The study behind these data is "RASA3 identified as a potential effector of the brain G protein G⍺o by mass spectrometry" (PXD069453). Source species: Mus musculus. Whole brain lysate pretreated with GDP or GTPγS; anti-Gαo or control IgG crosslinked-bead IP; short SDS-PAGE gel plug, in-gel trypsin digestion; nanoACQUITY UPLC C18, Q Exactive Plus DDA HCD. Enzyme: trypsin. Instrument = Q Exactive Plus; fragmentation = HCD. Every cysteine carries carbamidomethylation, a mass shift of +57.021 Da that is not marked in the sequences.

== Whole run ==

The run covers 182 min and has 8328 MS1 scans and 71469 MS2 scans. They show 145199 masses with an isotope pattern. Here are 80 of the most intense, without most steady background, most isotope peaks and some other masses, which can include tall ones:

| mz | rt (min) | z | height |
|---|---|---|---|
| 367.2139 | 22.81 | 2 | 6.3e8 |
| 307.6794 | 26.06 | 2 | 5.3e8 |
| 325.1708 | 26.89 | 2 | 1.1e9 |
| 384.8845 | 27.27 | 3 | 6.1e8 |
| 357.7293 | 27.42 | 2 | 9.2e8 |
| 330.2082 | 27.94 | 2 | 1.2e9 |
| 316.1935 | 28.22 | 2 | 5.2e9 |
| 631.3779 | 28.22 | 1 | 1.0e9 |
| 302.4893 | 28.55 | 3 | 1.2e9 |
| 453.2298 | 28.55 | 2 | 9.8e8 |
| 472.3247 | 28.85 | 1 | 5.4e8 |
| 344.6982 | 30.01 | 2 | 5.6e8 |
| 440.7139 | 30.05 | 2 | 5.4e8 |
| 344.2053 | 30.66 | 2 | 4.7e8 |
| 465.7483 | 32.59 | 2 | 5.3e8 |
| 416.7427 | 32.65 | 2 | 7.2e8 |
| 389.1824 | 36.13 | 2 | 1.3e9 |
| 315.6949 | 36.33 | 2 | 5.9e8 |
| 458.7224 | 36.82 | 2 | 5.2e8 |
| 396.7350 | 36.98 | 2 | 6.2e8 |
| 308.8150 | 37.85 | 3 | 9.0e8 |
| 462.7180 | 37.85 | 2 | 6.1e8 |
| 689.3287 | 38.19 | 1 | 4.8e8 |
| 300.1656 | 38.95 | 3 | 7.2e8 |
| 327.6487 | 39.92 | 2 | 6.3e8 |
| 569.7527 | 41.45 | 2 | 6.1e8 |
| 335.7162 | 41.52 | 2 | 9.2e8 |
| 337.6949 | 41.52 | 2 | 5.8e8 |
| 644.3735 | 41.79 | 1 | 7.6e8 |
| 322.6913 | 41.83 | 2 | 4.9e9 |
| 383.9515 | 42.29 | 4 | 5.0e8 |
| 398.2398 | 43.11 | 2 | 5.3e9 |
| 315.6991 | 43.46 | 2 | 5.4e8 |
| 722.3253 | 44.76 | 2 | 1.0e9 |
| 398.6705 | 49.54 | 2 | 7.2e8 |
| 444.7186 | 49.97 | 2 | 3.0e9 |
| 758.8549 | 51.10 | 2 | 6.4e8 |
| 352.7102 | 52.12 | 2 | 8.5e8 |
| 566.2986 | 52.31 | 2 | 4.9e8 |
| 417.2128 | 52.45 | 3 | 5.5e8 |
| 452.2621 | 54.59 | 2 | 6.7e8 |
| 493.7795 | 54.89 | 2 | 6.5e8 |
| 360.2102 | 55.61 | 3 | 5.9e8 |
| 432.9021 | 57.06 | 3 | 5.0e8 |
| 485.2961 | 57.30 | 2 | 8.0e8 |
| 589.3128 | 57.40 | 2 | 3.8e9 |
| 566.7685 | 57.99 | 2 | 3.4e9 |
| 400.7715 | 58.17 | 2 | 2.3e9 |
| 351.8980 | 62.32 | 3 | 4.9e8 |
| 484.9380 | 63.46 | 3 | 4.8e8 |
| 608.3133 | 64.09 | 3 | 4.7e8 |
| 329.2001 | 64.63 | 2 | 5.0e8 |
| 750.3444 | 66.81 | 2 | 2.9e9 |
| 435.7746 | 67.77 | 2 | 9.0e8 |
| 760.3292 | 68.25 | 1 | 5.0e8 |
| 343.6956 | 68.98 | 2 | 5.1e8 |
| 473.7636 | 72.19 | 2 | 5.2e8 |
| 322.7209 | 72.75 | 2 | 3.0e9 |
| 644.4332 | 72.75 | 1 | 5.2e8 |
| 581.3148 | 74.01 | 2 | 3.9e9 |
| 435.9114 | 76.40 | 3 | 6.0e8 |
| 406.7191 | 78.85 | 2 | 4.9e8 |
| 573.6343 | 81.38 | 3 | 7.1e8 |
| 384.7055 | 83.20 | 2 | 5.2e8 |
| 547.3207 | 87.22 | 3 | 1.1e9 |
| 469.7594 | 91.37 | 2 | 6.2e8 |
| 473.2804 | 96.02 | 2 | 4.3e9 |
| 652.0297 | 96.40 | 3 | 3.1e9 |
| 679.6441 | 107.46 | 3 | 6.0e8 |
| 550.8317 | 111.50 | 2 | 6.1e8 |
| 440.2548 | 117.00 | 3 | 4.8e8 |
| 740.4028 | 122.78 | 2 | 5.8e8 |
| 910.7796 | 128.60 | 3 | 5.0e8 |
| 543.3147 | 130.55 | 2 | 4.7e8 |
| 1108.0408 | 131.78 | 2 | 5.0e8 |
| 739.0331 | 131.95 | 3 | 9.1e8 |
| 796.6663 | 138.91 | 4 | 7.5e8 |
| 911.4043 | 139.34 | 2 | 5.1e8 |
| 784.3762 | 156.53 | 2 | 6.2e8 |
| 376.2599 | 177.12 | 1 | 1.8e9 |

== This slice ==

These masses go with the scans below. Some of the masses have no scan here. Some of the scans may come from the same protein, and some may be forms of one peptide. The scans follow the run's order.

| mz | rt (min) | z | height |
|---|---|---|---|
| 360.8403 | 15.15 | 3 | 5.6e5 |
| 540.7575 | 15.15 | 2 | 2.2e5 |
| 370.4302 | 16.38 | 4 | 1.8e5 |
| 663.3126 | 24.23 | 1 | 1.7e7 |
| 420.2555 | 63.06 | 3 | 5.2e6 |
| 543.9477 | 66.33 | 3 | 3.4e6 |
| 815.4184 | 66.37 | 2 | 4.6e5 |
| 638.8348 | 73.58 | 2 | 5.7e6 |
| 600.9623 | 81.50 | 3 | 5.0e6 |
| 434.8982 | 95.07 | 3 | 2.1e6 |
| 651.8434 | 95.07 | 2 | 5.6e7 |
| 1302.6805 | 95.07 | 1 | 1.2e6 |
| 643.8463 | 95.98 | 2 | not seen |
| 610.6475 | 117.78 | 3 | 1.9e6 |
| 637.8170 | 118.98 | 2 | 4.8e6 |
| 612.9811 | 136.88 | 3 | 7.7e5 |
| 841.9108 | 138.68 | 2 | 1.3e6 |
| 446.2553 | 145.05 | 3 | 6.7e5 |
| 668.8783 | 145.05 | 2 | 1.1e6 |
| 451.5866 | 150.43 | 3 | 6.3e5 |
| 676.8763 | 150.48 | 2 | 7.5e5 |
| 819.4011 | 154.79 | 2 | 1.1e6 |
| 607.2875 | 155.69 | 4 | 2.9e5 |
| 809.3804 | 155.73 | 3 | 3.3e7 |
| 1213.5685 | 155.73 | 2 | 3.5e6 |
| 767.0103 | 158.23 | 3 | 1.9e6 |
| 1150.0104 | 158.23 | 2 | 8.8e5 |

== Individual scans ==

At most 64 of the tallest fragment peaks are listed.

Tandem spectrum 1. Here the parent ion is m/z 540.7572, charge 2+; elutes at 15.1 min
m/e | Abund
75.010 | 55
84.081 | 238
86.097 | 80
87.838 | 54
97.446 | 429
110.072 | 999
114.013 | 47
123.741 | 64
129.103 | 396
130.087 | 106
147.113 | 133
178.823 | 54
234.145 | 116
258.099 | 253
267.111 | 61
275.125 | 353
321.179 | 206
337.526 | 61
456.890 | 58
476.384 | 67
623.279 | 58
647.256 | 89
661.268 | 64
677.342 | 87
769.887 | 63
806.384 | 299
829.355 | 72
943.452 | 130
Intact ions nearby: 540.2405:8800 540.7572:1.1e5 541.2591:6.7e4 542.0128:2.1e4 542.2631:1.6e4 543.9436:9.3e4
Possible peptides: {"HHEENISSK": "99%"}
Peak identities:
* 147.113 = y1
* 234.145 = y2
* 321.179 = y3
* 677.342 = y6
* 806.384 = y7
* 943.452 = y8
* 275.125 = b2
* 267.111 = b4²⁺
* 647.256 = b5
* 129.103 = y1-H2O
* 130.087 = y1-NH3
* 258.099 = b4-H2O²⁺
* 829.355 = b7-H2O
* 84.081 = Imm-K-NH3
* 86.097 = Imm-L/I
* 110.072 = Imm-H

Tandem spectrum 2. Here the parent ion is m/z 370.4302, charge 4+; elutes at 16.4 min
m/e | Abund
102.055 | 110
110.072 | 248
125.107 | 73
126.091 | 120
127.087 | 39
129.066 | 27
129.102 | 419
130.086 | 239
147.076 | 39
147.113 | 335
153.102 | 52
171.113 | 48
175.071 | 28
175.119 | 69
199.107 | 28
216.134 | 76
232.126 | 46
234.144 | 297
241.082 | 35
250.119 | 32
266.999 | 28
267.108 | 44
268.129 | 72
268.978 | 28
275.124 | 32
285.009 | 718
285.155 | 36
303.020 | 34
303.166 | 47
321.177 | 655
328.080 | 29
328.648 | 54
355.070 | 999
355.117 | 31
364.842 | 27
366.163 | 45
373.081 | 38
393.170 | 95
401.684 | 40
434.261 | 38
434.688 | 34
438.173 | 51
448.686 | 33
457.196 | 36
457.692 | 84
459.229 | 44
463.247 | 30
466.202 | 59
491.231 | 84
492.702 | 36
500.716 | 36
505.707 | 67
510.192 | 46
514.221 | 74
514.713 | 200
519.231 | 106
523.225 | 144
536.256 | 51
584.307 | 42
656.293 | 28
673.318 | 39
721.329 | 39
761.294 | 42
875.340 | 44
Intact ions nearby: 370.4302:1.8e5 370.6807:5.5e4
Against scan 1, the neutral mass is about 398.19 Da heavier. Shared peaks include scan 1's y1, y2 and y3. Shifted by that mass, divided by the ion's charge: scan 1's b2 to 673.318 (b5 here), b4²⁺ to 466.202 (b7²⁺ here).
Possible peptides: {"[Acetyl]-KNNHHEENISSK": "90%"}
Peak identities:
* 147.113 = y1
* 234.144 = y2
* 321.177 = y3
* 434.261 = y4
* 171.113 = b1
* 285.155 = b2
* 536.256 = b4
* 673.318 = b5
* 401.684 = b6²⁺
* 466.202 = b7²⁺
* 523.225 = b8²⁺
* 129.102 = y1-H2O
* 130.086 = y1-NH3
* 216.134 = y2-H2O
* 303.166 = y3-H2O
* 519.231 = b4-NH3
* 656.293 = b5-NH3
* 328.648 = b5-NH3²⁺
* 393.170 = b6-NH3²⁺
* 457.196 = b7-H2O²⁺
* 457.692 = b7-NH3²⁺
* 514.221 = b8-H2O²⁺
* 514.713 = b8-NH3²⁺
* 147.076 = int. SS-CO
* 175.071 = int. SS
* 267.108 = int. HE
* 275.124 = int. HH
* 510.192 = int. HEEN
* 102.055 = Imm-E
* 110.072 = Imm-H

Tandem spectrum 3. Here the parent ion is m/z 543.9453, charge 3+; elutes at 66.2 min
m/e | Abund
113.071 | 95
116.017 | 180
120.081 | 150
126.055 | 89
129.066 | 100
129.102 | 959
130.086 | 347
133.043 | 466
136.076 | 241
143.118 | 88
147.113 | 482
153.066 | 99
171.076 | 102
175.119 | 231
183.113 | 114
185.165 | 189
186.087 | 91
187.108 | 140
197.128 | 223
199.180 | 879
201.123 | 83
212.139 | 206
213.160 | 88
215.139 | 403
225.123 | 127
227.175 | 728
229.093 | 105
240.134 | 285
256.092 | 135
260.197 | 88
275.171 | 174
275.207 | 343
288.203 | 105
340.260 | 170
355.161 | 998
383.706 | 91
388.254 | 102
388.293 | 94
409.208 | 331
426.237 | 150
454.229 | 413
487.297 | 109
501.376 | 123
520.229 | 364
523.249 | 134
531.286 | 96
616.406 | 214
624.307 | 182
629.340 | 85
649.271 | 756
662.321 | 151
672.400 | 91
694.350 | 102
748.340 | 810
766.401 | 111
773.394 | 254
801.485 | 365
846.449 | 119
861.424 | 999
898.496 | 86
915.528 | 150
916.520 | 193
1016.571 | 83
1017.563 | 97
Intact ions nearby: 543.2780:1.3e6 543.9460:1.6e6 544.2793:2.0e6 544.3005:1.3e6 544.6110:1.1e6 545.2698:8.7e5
Possible peptides: {"[Delta:H(2)C(2)]-VNDVCTNGQDLIKK": "90%"}
Peak identities:
* 147.113 = y1
* 275.207 = y2
* 388.293 = y3
* 501.376 = y4
* 616.406 = y5
* 801.485 = y7
* 915.528 = y8
* 1016.571 = y9
* 240.134 = b2
* 355.161 = b3
* 454.229 = b4
* 129.102 = y1-H2O
* 130.086 = y1-NH3
* 898.496 = y8-NH3
* 629.340 = y11-H2O²⁺
* 212.139 = a2
* 426.237 = a4
* 133.043 = Imm-C(cam)

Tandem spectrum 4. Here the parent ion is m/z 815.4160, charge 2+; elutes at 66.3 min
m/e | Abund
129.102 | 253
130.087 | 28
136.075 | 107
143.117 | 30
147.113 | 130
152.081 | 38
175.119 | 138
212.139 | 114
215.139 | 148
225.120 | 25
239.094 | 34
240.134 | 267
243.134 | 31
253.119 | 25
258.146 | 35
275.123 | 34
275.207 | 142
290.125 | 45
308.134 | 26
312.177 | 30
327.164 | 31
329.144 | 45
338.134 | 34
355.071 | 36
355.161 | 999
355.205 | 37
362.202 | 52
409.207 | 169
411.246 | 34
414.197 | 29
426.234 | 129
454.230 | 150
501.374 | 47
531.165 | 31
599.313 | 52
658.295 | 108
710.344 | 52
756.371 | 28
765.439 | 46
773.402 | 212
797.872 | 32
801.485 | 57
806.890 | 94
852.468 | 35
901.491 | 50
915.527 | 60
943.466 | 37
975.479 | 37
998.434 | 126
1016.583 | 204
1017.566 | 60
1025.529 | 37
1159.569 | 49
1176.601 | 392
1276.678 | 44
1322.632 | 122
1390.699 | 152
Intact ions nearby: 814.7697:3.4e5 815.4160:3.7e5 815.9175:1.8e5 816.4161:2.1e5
Same neutral mass as scan 3, at another charge and at about the same time. The peaks in common include scan 3's b2, b3, b4, y1, y2, y4, y7 and y8.
Possible peptides: {"[Delta:H(2)C(2)]-VNDVCTNGQDLIKK": "85%", "something else": "15%"}
Peak identities:
* 147.113 = y1
* 275.207 = y2
* 501.374 = y4
* 801.485 = y7
* 915.527 = y8
* 1176.601 = y10
* 1390.699 = y12
* 240.134 = b2
* 355.161 = b3
* 454.230 = b4
* 129.102 = y1-H2O
* 130.087 = y1-NH3
* 1159.569 = y10-NH3
* 338.134 = b3-NH3
* 212.139 = a2
* 327.164 = a3
* 426.234 = a4
* 329.144 = int. NDV
* 414.197 = int. GQDL

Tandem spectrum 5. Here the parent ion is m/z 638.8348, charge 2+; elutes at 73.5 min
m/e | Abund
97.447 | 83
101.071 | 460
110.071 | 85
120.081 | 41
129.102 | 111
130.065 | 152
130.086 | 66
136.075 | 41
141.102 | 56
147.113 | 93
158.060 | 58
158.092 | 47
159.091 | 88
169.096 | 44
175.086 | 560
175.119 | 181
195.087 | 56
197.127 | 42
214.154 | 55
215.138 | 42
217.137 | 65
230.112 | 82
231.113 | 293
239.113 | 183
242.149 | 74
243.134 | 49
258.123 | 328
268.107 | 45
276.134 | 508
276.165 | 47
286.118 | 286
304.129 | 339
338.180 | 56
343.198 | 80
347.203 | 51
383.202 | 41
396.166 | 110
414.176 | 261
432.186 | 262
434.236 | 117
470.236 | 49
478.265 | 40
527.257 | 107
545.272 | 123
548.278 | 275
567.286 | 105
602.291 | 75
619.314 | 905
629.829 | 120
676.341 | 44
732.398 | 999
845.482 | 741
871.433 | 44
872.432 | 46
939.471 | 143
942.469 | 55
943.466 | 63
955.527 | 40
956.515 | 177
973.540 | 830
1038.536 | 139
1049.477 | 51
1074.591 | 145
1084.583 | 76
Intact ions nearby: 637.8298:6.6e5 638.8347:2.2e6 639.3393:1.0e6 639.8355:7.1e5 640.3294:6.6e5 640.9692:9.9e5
Possible peptides: {"W[Oxidation]TQLLANSATR": "90%"}
Peak identities:
* 175.119 = y1
* 276.165 = y2
* 347.203 = y3
* 434.236 = y4
* 548.278 = y5
* 619.314 = y6
* 732.398 = y7
* 845.482 = y8
* 973.540 = y9
* 1074.591 = y10
* 304.129 = b2
* 432.186 = b3
* 545.272 = b4
* 158.092 = y1-NH3
* 602.291 = y6-NH3
* 955.527 = y9-H2O
* 956.515 = y9-NH3
* 478.265 = y9-H2O²⁺
* 286.118 = b2-H2O
* 414.176 = b3-H2O
* 527.257 = b4-H2O
* 175.086 = a1
* 276.134 = a2
* 629.829 = prec-H2O²⁺
* 214.154 = int. QL-CO
* 230.112 = int. TQ
* 242.149 = int. QL
* 343.198 = int. TQL
* 101.071 = Imm-Q
* 159.091 = Imm-W

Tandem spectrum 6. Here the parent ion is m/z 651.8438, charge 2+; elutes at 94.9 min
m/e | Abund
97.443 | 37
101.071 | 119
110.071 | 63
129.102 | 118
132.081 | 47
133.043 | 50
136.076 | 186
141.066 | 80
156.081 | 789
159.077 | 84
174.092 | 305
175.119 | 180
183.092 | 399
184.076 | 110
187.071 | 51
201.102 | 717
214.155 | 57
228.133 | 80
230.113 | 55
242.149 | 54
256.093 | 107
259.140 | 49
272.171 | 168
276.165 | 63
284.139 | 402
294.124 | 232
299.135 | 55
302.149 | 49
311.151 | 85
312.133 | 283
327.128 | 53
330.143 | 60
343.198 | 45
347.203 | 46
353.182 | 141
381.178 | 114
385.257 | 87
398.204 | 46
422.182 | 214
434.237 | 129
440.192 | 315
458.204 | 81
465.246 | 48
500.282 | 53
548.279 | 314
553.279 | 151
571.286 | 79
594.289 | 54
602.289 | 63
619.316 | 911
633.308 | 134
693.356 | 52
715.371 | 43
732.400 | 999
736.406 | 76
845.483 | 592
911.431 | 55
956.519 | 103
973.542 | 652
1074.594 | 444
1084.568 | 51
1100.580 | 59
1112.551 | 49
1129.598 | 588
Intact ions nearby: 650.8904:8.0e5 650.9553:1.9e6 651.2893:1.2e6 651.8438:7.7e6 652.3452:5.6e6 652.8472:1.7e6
Relative to scan 5, this peptide measures about 26.02 Da heavier. Shared peaks include scan 5's y3, y4, y5, y6, y7, y8, y9 and y10. Moved by the same mass: that scan's b2 to 330.143, b3 to 458.204, b4 to 571.286.
Possible peptides: {"[Acetyl]-WTQLLANSATR": "90%"}
Peak identities:
* 175.119 = y1
* 276.165 = y2
* 347.203 = y3
* 434.237 = y4
* 548.279 = y5
* 619.316 = y6
* 732.400 = y7
* 845.483 = y8
* 973.542 = y9
* 1074.594 = y10
* 330.143 = b2
* 458.204 = b3
* 571.286 = b4
* 259.140 = y2-NH3
* 602.289 = y6-NH3
* 715.371 = y7-NH3
* 956.519 = y9-NH3
* 312.133 = b2-H2O
* 440.192 = b3-H2O
* 553.279 = b4-H2O
* 201.102 = a1
* 302.149 = a2
* 141.066 = int. SA-H2O
* 159.077 = int. SA
* 214.155 = int. QL-CO
* 230.113 = int. TQ
* 242.149 = int. QL
* 343.198 = int. TQL
* 101.071 = Imm-Q

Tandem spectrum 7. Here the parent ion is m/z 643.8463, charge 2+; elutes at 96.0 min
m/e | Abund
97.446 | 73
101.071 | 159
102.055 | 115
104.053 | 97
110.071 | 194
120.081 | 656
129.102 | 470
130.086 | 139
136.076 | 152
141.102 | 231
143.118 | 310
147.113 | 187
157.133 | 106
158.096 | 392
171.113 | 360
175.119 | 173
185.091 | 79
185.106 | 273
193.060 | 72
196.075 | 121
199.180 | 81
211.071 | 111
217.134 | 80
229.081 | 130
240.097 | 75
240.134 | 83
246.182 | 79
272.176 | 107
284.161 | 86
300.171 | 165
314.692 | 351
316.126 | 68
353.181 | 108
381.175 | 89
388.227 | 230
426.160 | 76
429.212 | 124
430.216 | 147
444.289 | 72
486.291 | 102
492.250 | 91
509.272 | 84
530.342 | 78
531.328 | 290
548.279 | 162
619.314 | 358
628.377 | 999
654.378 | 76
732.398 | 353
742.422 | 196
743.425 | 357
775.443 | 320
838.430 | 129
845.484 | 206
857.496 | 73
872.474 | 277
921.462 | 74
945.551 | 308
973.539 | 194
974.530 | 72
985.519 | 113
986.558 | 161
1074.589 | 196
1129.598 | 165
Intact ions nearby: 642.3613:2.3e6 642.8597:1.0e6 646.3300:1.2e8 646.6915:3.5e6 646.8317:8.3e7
Compared with scan 5, this peptide measures about 10.02 Da heavier. Shared peaks include scan 5's y1, y5, y6, y7, y8, y9 and y10.
Possible peptides: {"[Delta:H(2)C(2)]-WTQLLANSATR": "80%", "something else": "20%"}
Peak identities:
* 175.119 = y1
* 548.279 = y5
* 619.314 = y6
* 732.398 = y7
* 845.484 = y8
* 973.539 = y9
* 1074.589 = y10
* 185.106 = a1
* 101.071 = Imm-Q

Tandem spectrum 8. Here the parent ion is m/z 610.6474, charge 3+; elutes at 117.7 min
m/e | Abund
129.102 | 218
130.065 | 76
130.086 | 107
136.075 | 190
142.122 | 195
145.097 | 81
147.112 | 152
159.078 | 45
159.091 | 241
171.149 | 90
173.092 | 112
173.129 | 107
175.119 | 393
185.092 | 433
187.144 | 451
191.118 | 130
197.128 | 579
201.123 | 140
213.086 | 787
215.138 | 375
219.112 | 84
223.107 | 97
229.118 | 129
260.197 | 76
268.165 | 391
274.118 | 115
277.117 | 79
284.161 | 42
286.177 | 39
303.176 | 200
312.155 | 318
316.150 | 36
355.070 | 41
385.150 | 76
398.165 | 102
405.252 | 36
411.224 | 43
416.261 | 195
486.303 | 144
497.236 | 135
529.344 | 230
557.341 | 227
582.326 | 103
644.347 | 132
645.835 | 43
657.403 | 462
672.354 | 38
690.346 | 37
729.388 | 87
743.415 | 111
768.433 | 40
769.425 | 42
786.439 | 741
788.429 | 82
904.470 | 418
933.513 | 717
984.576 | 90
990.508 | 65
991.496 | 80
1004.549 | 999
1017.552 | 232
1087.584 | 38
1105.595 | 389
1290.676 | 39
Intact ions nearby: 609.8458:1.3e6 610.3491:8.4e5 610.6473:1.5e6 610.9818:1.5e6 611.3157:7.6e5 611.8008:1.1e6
Possible peptides: {"[Delta:H(2)C(2)]-ADVVESWIGEKENSLK": "85%", "something else": "15%"}
Peak identities:
* 147.112 = y1
* 260.197 = y2
* 904.470 = y8
* 1017.552 = y9
* 1290.676 = y11
* 645.835 = y11²⁺
* 213.086 = b2
* 312.155 = b3
* 411.224 = b4
* 129.102 = y1-H2O
* 130.086 = y1-NH3
* 185.092 = a2
* 284.161 = a3
* 316.150 = int. VES
* 159.091 = Imm-W

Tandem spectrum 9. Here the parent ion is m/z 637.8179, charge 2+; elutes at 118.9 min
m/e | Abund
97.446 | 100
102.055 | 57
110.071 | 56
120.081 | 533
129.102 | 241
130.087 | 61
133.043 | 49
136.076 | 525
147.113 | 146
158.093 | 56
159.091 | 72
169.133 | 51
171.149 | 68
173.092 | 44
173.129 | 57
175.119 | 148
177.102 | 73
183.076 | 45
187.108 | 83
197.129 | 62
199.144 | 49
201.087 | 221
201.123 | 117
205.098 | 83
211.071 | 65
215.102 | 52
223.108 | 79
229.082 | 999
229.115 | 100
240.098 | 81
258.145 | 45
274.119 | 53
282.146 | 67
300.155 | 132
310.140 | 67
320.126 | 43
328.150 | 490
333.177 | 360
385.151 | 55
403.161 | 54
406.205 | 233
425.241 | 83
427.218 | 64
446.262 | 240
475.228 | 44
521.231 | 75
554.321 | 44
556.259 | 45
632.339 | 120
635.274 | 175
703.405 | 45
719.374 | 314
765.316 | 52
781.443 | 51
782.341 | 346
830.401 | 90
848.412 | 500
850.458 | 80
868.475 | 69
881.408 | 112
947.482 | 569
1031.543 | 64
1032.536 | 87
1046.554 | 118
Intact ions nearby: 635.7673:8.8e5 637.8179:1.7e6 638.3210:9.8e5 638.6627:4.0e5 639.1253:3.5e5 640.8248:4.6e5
Possible peptides: {"[Acetyl]-ADVVESWIGEK": "85%", "something else": "15%"}
Peak identities:
* 147.113 = y1
* 333.177 = y3
* 446.262 = y4
* 632.339 = y5
* 719.374 = y6
* 848.412 = y7
* 947.482 = y8
* 1046.554 = y9
* 229.082 = b2
* 328.150 = b3
* 427.218 = b4
* 556.259 = b5
* 129.102 = y1-H2O
* 130.087 = y1-NH3
* 258.145 = y2-H2O
* 830.401 = y7-H2O
* 211.071 = b2-H2O
* 310.140 = b3-H2O
* 201.087 = a2
* 300.155 = a3
* 171.149 = int. VV-CO
* 187.108 = int. DV-CO
* 199.144 = int. VV
* 215.102 = int. DV
* 274.119 = int. SW
* 385.151 = int. ESW-H2O
* 403.161 = int. ESW
* 102.055 = Imm-E
* 159.091 = Imm-W

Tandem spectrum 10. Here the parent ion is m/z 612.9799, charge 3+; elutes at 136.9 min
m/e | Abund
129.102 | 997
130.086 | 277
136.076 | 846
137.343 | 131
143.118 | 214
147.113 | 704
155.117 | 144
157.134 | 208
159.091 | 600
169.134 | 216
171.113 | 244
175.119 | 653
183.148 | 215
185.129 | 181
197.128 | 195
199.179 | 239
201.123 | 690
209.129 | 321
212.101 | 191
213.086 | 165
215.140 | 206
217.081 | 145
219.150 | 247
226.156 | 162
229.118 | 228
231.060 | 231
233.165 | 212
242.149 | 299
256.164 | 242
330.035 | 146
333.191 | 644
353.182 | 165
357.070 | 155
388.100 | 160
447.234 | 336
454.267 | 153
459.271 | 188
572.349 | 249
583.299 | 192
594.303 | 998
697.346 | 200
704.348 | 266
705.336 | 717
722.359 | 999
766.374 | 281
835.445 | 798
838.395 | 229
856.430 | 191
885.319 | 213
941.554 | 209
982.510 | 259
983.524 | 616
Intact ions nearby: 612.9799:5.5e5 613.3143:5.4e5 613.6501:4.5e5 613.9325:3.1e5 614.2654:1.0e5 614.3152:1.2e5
Possible peptides: {"[Delta:H(2)C(2)]-AKLDENSAFLQFNWK": "85%", "something else": "15%"}
Peak identities:
* 147.113 = y1
* 333.191 = y2
* 447.234 = y3
* 594.303 = y4
* 722.359 = y5
* 835.445 = y6
* 982.510 = y7
* 226.156 = b2
* 454.267 = b4
* 583.299 = b5
* 697.346 = b6
* 129.102 = y1-H2O
* 130.086 = y1-NH3
* 705.336 = y5-NH3
* 209.129 = b2-NH3
* 766.374 = b7-H2O
* 838.395 = b8-NH3
* 201.123 = int. LD-CO
* 229.118 = int. LD
* 242.149 = int. LQ
* 159.091 = Imm-W

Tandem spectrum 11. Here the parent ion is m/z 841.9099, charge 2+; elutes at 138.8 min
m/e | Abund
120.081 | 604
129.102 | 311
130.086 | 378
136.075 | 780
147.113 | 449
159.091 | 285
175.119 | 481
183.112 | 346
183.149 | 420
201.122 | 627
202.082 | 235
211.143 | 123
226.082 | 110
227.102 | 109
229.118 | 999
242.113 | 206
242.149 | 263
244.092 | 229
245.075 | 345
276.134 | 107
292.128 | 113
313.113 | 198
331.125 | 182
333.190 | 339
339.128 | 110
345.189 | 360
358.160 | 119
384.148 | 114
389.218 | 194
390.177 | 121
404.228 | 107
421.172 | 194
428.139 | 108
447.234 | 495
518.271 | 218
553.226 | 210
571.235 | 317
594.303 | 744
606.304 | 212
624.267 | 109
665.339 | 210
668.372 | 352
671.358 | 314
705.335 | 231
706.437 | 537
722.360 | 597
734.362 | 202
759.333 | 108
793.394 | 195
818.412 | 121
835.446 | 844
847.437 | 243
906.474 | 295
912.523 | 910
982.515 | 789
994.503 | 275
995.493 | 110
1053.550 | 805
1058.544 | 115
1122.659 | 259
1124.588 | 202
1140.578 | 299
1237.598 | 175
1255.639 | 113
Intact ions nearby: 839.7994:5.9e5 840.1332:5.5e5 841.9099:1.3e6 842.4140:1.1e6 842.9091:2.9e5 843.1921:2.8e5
Possible peptides: {"LDENSAFLQFNWKA": "99%"}
Peak identities:
* 404.228 = y3
* 518.271 = y4
* 665.339 = y5
* 793.394 = y6
* 906.474 = y7
* 1053.550 = y8
* 1124.588 = y9
* 229.118 = b2
* 358.160 = b3
* 759.333 = b7-H2O
* 201.122 = a2
* 313.113 = int. ENS-H2O
* 331.125 = int. ENS
* 389.218 = int. FLQ
* 390.177 = int. QFN
* 120.081 = Imm-F
* 159.091 = Imm-W

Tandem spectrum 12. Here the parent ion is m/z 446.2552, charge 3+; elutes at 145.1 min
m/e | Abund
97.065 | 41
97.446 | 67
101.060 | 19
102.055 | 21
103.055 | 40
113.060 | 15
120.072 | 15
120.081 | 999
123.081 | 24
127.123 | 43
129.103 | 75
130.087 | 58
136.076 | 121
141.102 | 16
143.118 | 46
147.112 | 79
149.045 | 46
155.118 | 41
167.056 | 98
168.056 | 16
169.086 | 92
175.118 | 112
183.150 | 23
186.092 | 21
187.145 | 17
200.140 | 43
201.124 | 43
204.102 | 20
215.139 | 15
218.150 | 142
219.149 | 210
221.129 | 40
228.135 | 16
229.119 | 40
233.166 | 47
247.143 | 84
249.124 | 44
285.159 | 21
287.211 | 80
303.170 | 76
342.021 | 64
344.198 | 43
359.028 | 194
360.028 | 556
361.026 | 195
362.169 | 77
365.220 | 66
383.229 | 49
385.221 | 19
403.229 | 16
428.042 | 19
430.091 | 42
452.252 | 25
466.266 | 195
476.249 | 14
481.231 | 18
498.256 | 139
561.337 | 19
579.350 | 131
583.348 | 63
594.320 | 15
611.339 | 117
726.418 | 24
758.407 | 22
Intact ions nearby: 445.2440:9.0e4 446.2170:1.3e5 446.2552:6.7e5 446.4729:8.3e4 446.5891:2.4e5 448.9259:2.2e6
Possible peptides: {"[Delta:H(2)C(2)]-KVEDLFLTFAK": "90%"}
Peak identities:
* 147.112 = y1
* 218.150 = y2
* 365.220 = y3
* 466.266 = y4
* 579.350 = y5
* 726.418 = y6
* 155.118 = b1
* 383.229 = b3
* 498.256 = b4
* 611.339 = b5
* 758.407 = b6
* 129.103 = y1-H2O
* 130.087 = y1-NH3
* 200.140 = y2-H2O
* 201.124 = y2-NH3
* 561.337 = y5-H2O
* 481.231 = b4-NH3
* 127.123 = a1
* 583.348 = a5
* 187.145 = int. LT-CO
* 215.139 = int. LT
* 221.129 = int. TF-CO
* 229.119 = int. VE
* 249.124 = int. TF
* 102.055 = Imm-E
* 120.081 = Imm-F

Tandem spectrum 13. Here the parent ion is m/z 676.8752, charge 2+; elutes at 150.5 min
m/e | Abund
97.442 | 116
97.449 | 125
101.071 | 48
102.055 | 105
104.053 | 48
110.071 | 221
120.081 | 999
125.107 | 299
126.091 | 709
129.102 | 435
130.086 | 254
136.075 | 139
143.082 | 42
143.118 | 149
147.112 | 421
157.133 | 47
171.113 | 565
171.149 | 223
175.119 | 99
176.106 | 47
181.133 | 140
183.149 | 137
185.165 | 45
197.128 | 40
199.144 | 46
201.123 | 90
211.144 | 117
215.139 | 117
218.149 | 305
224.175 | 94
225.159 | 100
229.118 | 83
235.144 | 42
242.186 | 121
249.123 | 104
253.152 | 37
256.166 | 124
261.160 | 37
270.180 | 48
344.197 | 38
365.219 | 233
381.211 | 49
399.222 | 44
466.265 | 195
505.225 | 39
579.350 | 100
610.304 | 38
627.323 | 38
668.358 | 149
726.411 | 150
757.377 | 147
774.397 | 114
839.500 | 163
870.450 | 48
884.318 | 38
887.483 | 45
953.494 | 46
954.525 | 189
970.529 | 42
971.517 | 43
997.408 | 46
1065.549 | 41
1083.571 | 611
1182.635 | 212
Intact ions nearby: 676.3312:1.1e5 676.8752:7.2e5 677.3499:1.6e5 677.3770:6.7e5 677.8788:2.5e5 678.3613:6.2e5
Against scan 12, the neutral mass is about 15.99 Da heavier. Shared peaks include that scan's y1, y2, y3, y4, y5 and y6. Shifted by that mass: scan 12's b1 to 171.113, b3 to 399.222, b6 to 774.397.
Possible peptides: {"[Acetyl]-KVEDLFLTFAK": "90%"}
Peak identities:
* 147.112 = y1
* 218.149 = y2
* 365.219 = y3
* 466.265 = y4
* 579.350 = y5
* 726.411 = y6
* 839.500 = y7
* 954.525 = y8
* 1083.571 = y9
* 1182.635 = y10
* 171.113 = b1
* 270.180 = b2
* 399.222 = b3
* 774.397 = b6
* 887.483 = b7
* 129.102 = y1-H2O
* 130.086 = y1-NH3
* 201.123 = y2-NH3
* 1065.549 = y9-H2O
* 253.152 = b2-NH3
* 381.211 = b3-H2O
* 610.304 = b5-NH3
* 757.377 = b6-NH3
* 870.450 = b7-NH3
* 970.529 = b8-H2O
* 971.517 = b8-NH3
* 143.118 = a1
* 242.186 = a2
* 668.358 = prec-NH3²⁺
* 197.128 = int. LT-H2O
* 215.139 = int. LT
* 229.118 = int. VE
* 249.123 = int. TF
* 261.160 = int. LF
* 505.225 = int. EDLF
* 102.055 = Imm-E
* 120.081 = Imm-F

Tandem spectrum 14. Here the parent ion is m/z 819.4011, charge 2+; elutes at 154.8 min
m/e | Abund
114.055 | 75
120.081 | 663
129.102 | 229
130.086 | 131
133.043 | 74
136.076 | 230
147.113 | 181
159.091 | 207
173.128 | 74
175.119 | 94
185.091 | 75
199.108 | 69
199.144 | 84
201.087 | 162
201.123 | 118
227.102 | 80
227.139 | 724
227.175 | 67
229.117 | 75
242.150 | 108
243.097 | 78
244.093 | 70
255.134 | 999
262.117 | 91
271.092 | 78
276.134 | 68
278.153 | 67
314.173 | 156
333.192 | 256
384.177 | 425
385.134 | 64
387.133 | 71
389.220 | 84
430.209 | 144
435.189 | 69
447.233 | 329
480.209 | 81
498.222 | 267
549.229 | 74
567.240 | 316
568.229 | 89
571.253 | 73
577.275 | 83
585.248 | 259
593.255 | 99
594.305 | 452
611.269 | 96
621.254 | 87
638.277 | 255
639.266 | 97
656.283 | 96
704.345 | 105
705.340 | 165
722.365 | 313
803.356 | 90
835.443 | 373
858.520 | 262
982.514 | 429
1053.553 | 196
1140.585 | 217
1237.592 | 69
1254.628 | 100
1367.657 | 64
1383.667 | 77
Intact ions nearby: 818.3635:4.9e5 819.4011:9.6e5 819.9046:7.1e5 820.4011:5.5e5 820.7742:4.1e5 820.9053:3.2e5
Relative to scan 10, the neutral mass is about 199.13 Da lighter. Recurring here: that scan's y1, y2, y3, y4, y5, y6 and y7. Moved by the same mass: that scan's b4 to 255.134 (b2 here), b5 to 384.177 (b3 here), b6 to 498.222 (b4 here).
Possible peptides: {"[Delta:H(2)C(2)]-LDENSAFLQFNWK": "90%"}
Peak identities:
* 147.113 = y1
* 333.192 = y2
* 447.233 = y3
* 594.305 = y4
* 722.365 = y5
* 835.443 = y6
* 982.514 = y7
* 1053.553 = y8
* 1140.585 = y9
* 1254.628 = y10
* 1383.667 = y11
* 255.134 = b2
* 384.177 = b3
* 498.222 = b4
* 585.248 = b5
* 656.283 = b6
* 803.356 = b7
* 129.102 = y1-H2O
* 130.086 = y1-NH3
* 430.209 = y3-NH3
* 577.275 = y4-NH3
* 705.340 = y5-NH3
* 1237.592 = y10-NH3
* 480.209 = b4-H2O
* 567.240 = b5-H2O
* 568.229 = b5-NH3
* 638.277 = b6-H2O
* 639.266 = b6-NH3
* 227.139 = a2
* 242.150 = int. LQ
* 244.093 = int. EN
* 262.117 = int. FN
* 276.134 = int. QF
* 389.220 = int. FLQ
* 120.081 = Imm-F
* 159.091 = Imm-W

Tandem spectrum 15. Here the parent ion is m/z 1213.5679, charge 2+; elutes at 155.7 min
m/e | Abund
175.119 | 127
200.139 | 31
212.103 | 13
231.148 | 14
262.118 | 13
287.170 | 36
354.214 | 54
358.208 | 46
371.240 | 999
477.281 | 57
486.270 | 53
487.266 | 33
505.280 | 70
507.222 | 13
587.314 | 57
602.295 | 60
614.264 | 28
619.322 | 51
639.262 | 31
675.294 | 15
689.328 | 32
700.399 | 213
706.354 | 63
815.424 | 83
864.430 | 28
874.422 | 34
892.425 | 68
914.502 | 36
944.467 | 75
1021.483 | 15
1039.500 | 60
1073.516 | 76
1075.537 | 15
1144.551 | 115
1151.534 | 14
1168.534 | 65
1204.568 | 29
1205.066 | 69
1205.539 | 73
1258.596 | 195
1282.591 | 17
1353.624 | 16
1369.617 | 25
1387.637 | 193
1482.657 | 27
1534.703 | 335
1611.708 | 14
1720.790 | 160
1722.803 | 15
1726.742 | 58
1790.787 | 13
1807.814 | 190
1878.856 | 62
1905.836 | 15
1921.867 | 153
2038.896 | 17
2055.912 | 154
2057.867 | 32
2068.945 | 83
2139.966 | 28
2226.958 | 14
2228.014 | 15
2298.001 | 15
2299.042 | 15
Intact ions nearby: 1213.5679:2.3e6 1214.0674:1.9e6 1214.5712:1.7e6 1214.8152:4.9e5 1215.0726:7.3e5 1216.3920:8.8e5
Possible peptides: {"KASAFNSWFENAEEDLTDPVR": "99%"}
Peak identities:
* 175.119 = y1
* 371.240 = y3
* 486.270 = y4
* 587.314 = y5
* 700.399 = y6
* 815.424 = y7
* 944.467 = y8
* 1073.516 = y9
* 1144.551 = y10
* 1258.596 = y11
* 1387.637 = y12
* 1534.703 = y13
* 1720.790 = y14
* 1807.814 = y15
* 1921.867 = y16
* 2068.945 = y17
* 2139.966 = y18
* 2226.958 = y19
* 2298.001 = y20
* 200.139 = b2
* 287.170 = b3
* 358.208 = b4
* 505.280 = b5
* 619.322 = b6
* 706.354 = b7
* 892.425 = b8
* 1039.500 = b9
* 1168.534 = b10
* 1282.591 = b11
* 1353.624 = b12
* 1482.657 = b13
* 1611.708 = b14
* 1726.742 = b15
* 2055.912 = b18
* 354.214 = y3-NH3
* 1369.617 = y12-H2O
* 1790.787 = y15-NH3
* 487.266 = b5-H2O
* 602.295 = b6-NH3
* 689.328 = b7-NH3
* 874.422 = b8-H2O
* 1021.483 = b9-H2O
* 1151.534 = b10-NH3
* 2038.896 = b18-NH3
* 477.281 = a5
* 1204.568 = prec-H2O²⁺
* 1205.066 = prec-NH3²⁺
* 262.118 = int. FN

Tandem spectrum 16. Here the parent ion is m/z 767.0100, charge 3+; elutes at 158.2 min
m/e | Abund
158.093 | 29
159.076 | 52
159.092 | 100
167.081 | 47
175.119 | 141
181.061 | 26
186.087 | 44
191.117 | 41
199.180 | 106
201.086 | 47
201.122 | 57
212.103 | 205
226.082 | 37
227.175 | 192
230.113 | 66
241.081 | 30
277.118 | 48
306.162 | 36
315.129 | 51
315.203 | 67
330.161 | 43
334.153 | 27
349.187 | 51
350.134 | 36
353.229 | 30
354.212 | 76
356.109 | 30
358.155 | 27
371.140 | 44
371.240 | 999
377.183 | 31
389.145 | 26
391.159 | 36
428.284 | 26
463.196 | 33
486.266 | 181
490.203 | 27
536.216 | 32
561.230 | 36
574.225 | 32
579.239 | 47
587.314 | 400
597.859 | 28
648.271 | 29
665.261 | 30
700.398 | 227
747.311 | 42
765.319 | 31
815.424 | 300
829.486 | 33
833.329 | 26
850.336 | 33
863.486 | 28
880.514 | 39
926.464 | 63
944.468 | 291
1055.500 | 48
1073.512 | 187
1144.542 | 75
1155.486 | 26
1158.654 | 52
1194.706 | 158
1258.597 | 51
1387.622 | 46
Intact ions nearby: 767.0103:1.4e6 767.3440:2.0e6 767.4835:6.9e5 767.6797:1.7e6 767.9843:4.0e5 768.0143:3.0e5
Against scan 15, the neutral mass is about 127.11 Da lighter. The peaks in common include that scan's y5, y6, y7, y8, y9, y10, y11 and y12. Moved by the same mass: scan 15's b7 to 579.239 (b6 here), b8 to 765.319 (b7 here).
Possible peptides: {"ASAFN[Deamidated]SWFENAEEDLTDPVR": "95%"}
Peak identities:
* 175.119 = y1
* 371.240 = y3
* 486.266 = y4
* 587.314 = y5
* 700.398 = y6
* 815.424 = y7
* 944.468 = y8
* 1073.512 = y9
* 1144.542 = y10
* 1258.597 = y11
* 1387.622 = y12
* 159.076 = b2
* 230.113 = b3
* 377.183 = b4
* 579.239 = b6
* 765.319 = b7
* 158.093 = y1-NH3
* 353.229 = y3-H2O
* 354.212 = y3-NH3
* 926.464 = y8-H2O
* 1055.500 = y9-H2O
* 212.103 = b3-H2O
* 561.230 = b6-H2O
* 747.311 = b7-H2O
* 349.187 = a4
* 186.087 = int. NA
* 201.086 = int. AE
* 277.118 = int. FE
* 306.162 = int. WF-CO
* 315.129 = int. ENA
* 334.153 = int. WF
* 350.134 = int. FN[Deamidated]S
* 389.145 = int. N[Deamidated]SW
* 391.159 = int. FEN
* 463.196 = int. WFE
* 536.216 = int. FN[Deamidated]SW
* 159.092 = Imm-W

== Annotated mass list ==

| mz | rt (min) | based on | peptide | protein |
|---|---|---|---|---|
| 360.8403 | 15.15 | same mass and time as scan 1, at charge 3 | HHEENISSK | Sptan1 |
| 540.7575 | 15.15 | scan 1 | HHEENISSK | Sptan1 |
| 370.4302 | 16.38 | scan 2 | [Acetyl]-KNNHHEENISSK | Sptan1 |
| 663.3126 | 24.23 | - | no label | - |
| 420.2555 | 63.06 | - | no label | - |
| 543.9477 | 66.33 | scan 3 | [Delta:H(2)C(2)]-VNDVCTNGQDLIKK | Sptan1 |
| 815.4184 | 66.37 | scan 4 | [Delta:H(2)C(2)]-VNDVCTNGQDLIKK | Sptan1 |
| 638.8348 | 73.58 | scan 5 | W[Oxidation]TQLLANSATR | Sptan1 |
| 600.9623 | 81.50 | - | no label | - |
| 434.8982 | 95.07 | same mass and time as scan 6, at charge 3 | [Acetyl]-WTQLLANSATR | Sptan1 |
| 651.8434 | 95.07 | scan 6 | [Acetyl]-WTQLLANSATR | Sptan1 |
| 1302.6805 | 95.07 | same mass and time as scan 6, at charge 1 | [Acetyl]-WTQLLANSATR | Sptan1 |
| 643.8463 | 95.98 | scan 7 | [Delta:H(2)C(2)]-WTQLLANSATR (uncertain) | Sptan1, if the peptide is right |
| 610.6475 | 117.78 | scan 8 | [Delta:H(2)C(2)]-ADVVESWIGEKENSLK | Sptan1 |
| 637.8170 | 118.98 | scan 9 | [Acetyl]-ADVVESWIGEK | Sptan1 (or a close relative) |
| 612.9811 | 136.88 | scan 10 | [Delta:H(2)C(2)]-AKLDENSAFLQFNWK | Sptan1 |
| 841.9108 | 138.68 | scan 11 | LDENSAFLQFNWKA | Sptan1 |
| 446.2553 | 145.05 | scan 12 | [Delta:H(2)C(2)]-KVEDLFLTFAK | Sptan1 |
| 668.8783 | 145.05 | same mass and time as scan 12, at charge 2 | [Delta:H(2)C(2)]-KVEDLFLTFAK | Sptan1 |
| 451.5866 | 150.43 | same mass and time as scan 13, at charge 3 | [Acetyl]-KVEDLFLTFAK | Sptan1 |
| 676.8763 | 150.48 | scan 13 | [Acetyl]-KVEDLFLTFAK | Sptan1 |
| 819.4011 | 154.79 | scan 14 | [Delta:H(2)C(2)]-LDENSAFLQFNWK | Sptan1 |
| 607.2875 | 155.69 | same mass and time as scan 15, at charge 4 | KASAFNSWFENAEEDLTDPVR | Sptan1 |
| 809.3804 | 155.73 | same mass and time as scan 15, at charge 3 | KASAFNSWFENAEEDLTDPVR | Sptan1 |
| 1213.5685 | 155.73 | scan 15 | KASAFNSWFENAEEDLTDPVR | Sptan1 |
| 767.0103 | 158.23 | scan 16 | ASAFN[Deamidated]SWFENAEEDLTDPVR | Sptan1 |
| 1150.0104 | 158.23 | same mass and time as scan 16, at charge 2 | ASAFN[Deamidated]SWFENAEEDLTDPVR | Sptan1 |

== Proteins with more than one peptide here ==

- Scans 1, 2, 3, 4, 5, 6, 8, 9, 10, 11, 12, 13, 14, 15 and 16: 12 peptides of Spectrin alpha chain, non-erythrocytic 1 (Sptan1, P16546). These scans cover residues 1926-1950, 1970-2000, 2065-2075 and 2088-2119 of its 2472 residues. 1 of the peptides could also come from a close relative. Scan 7 may belong here too.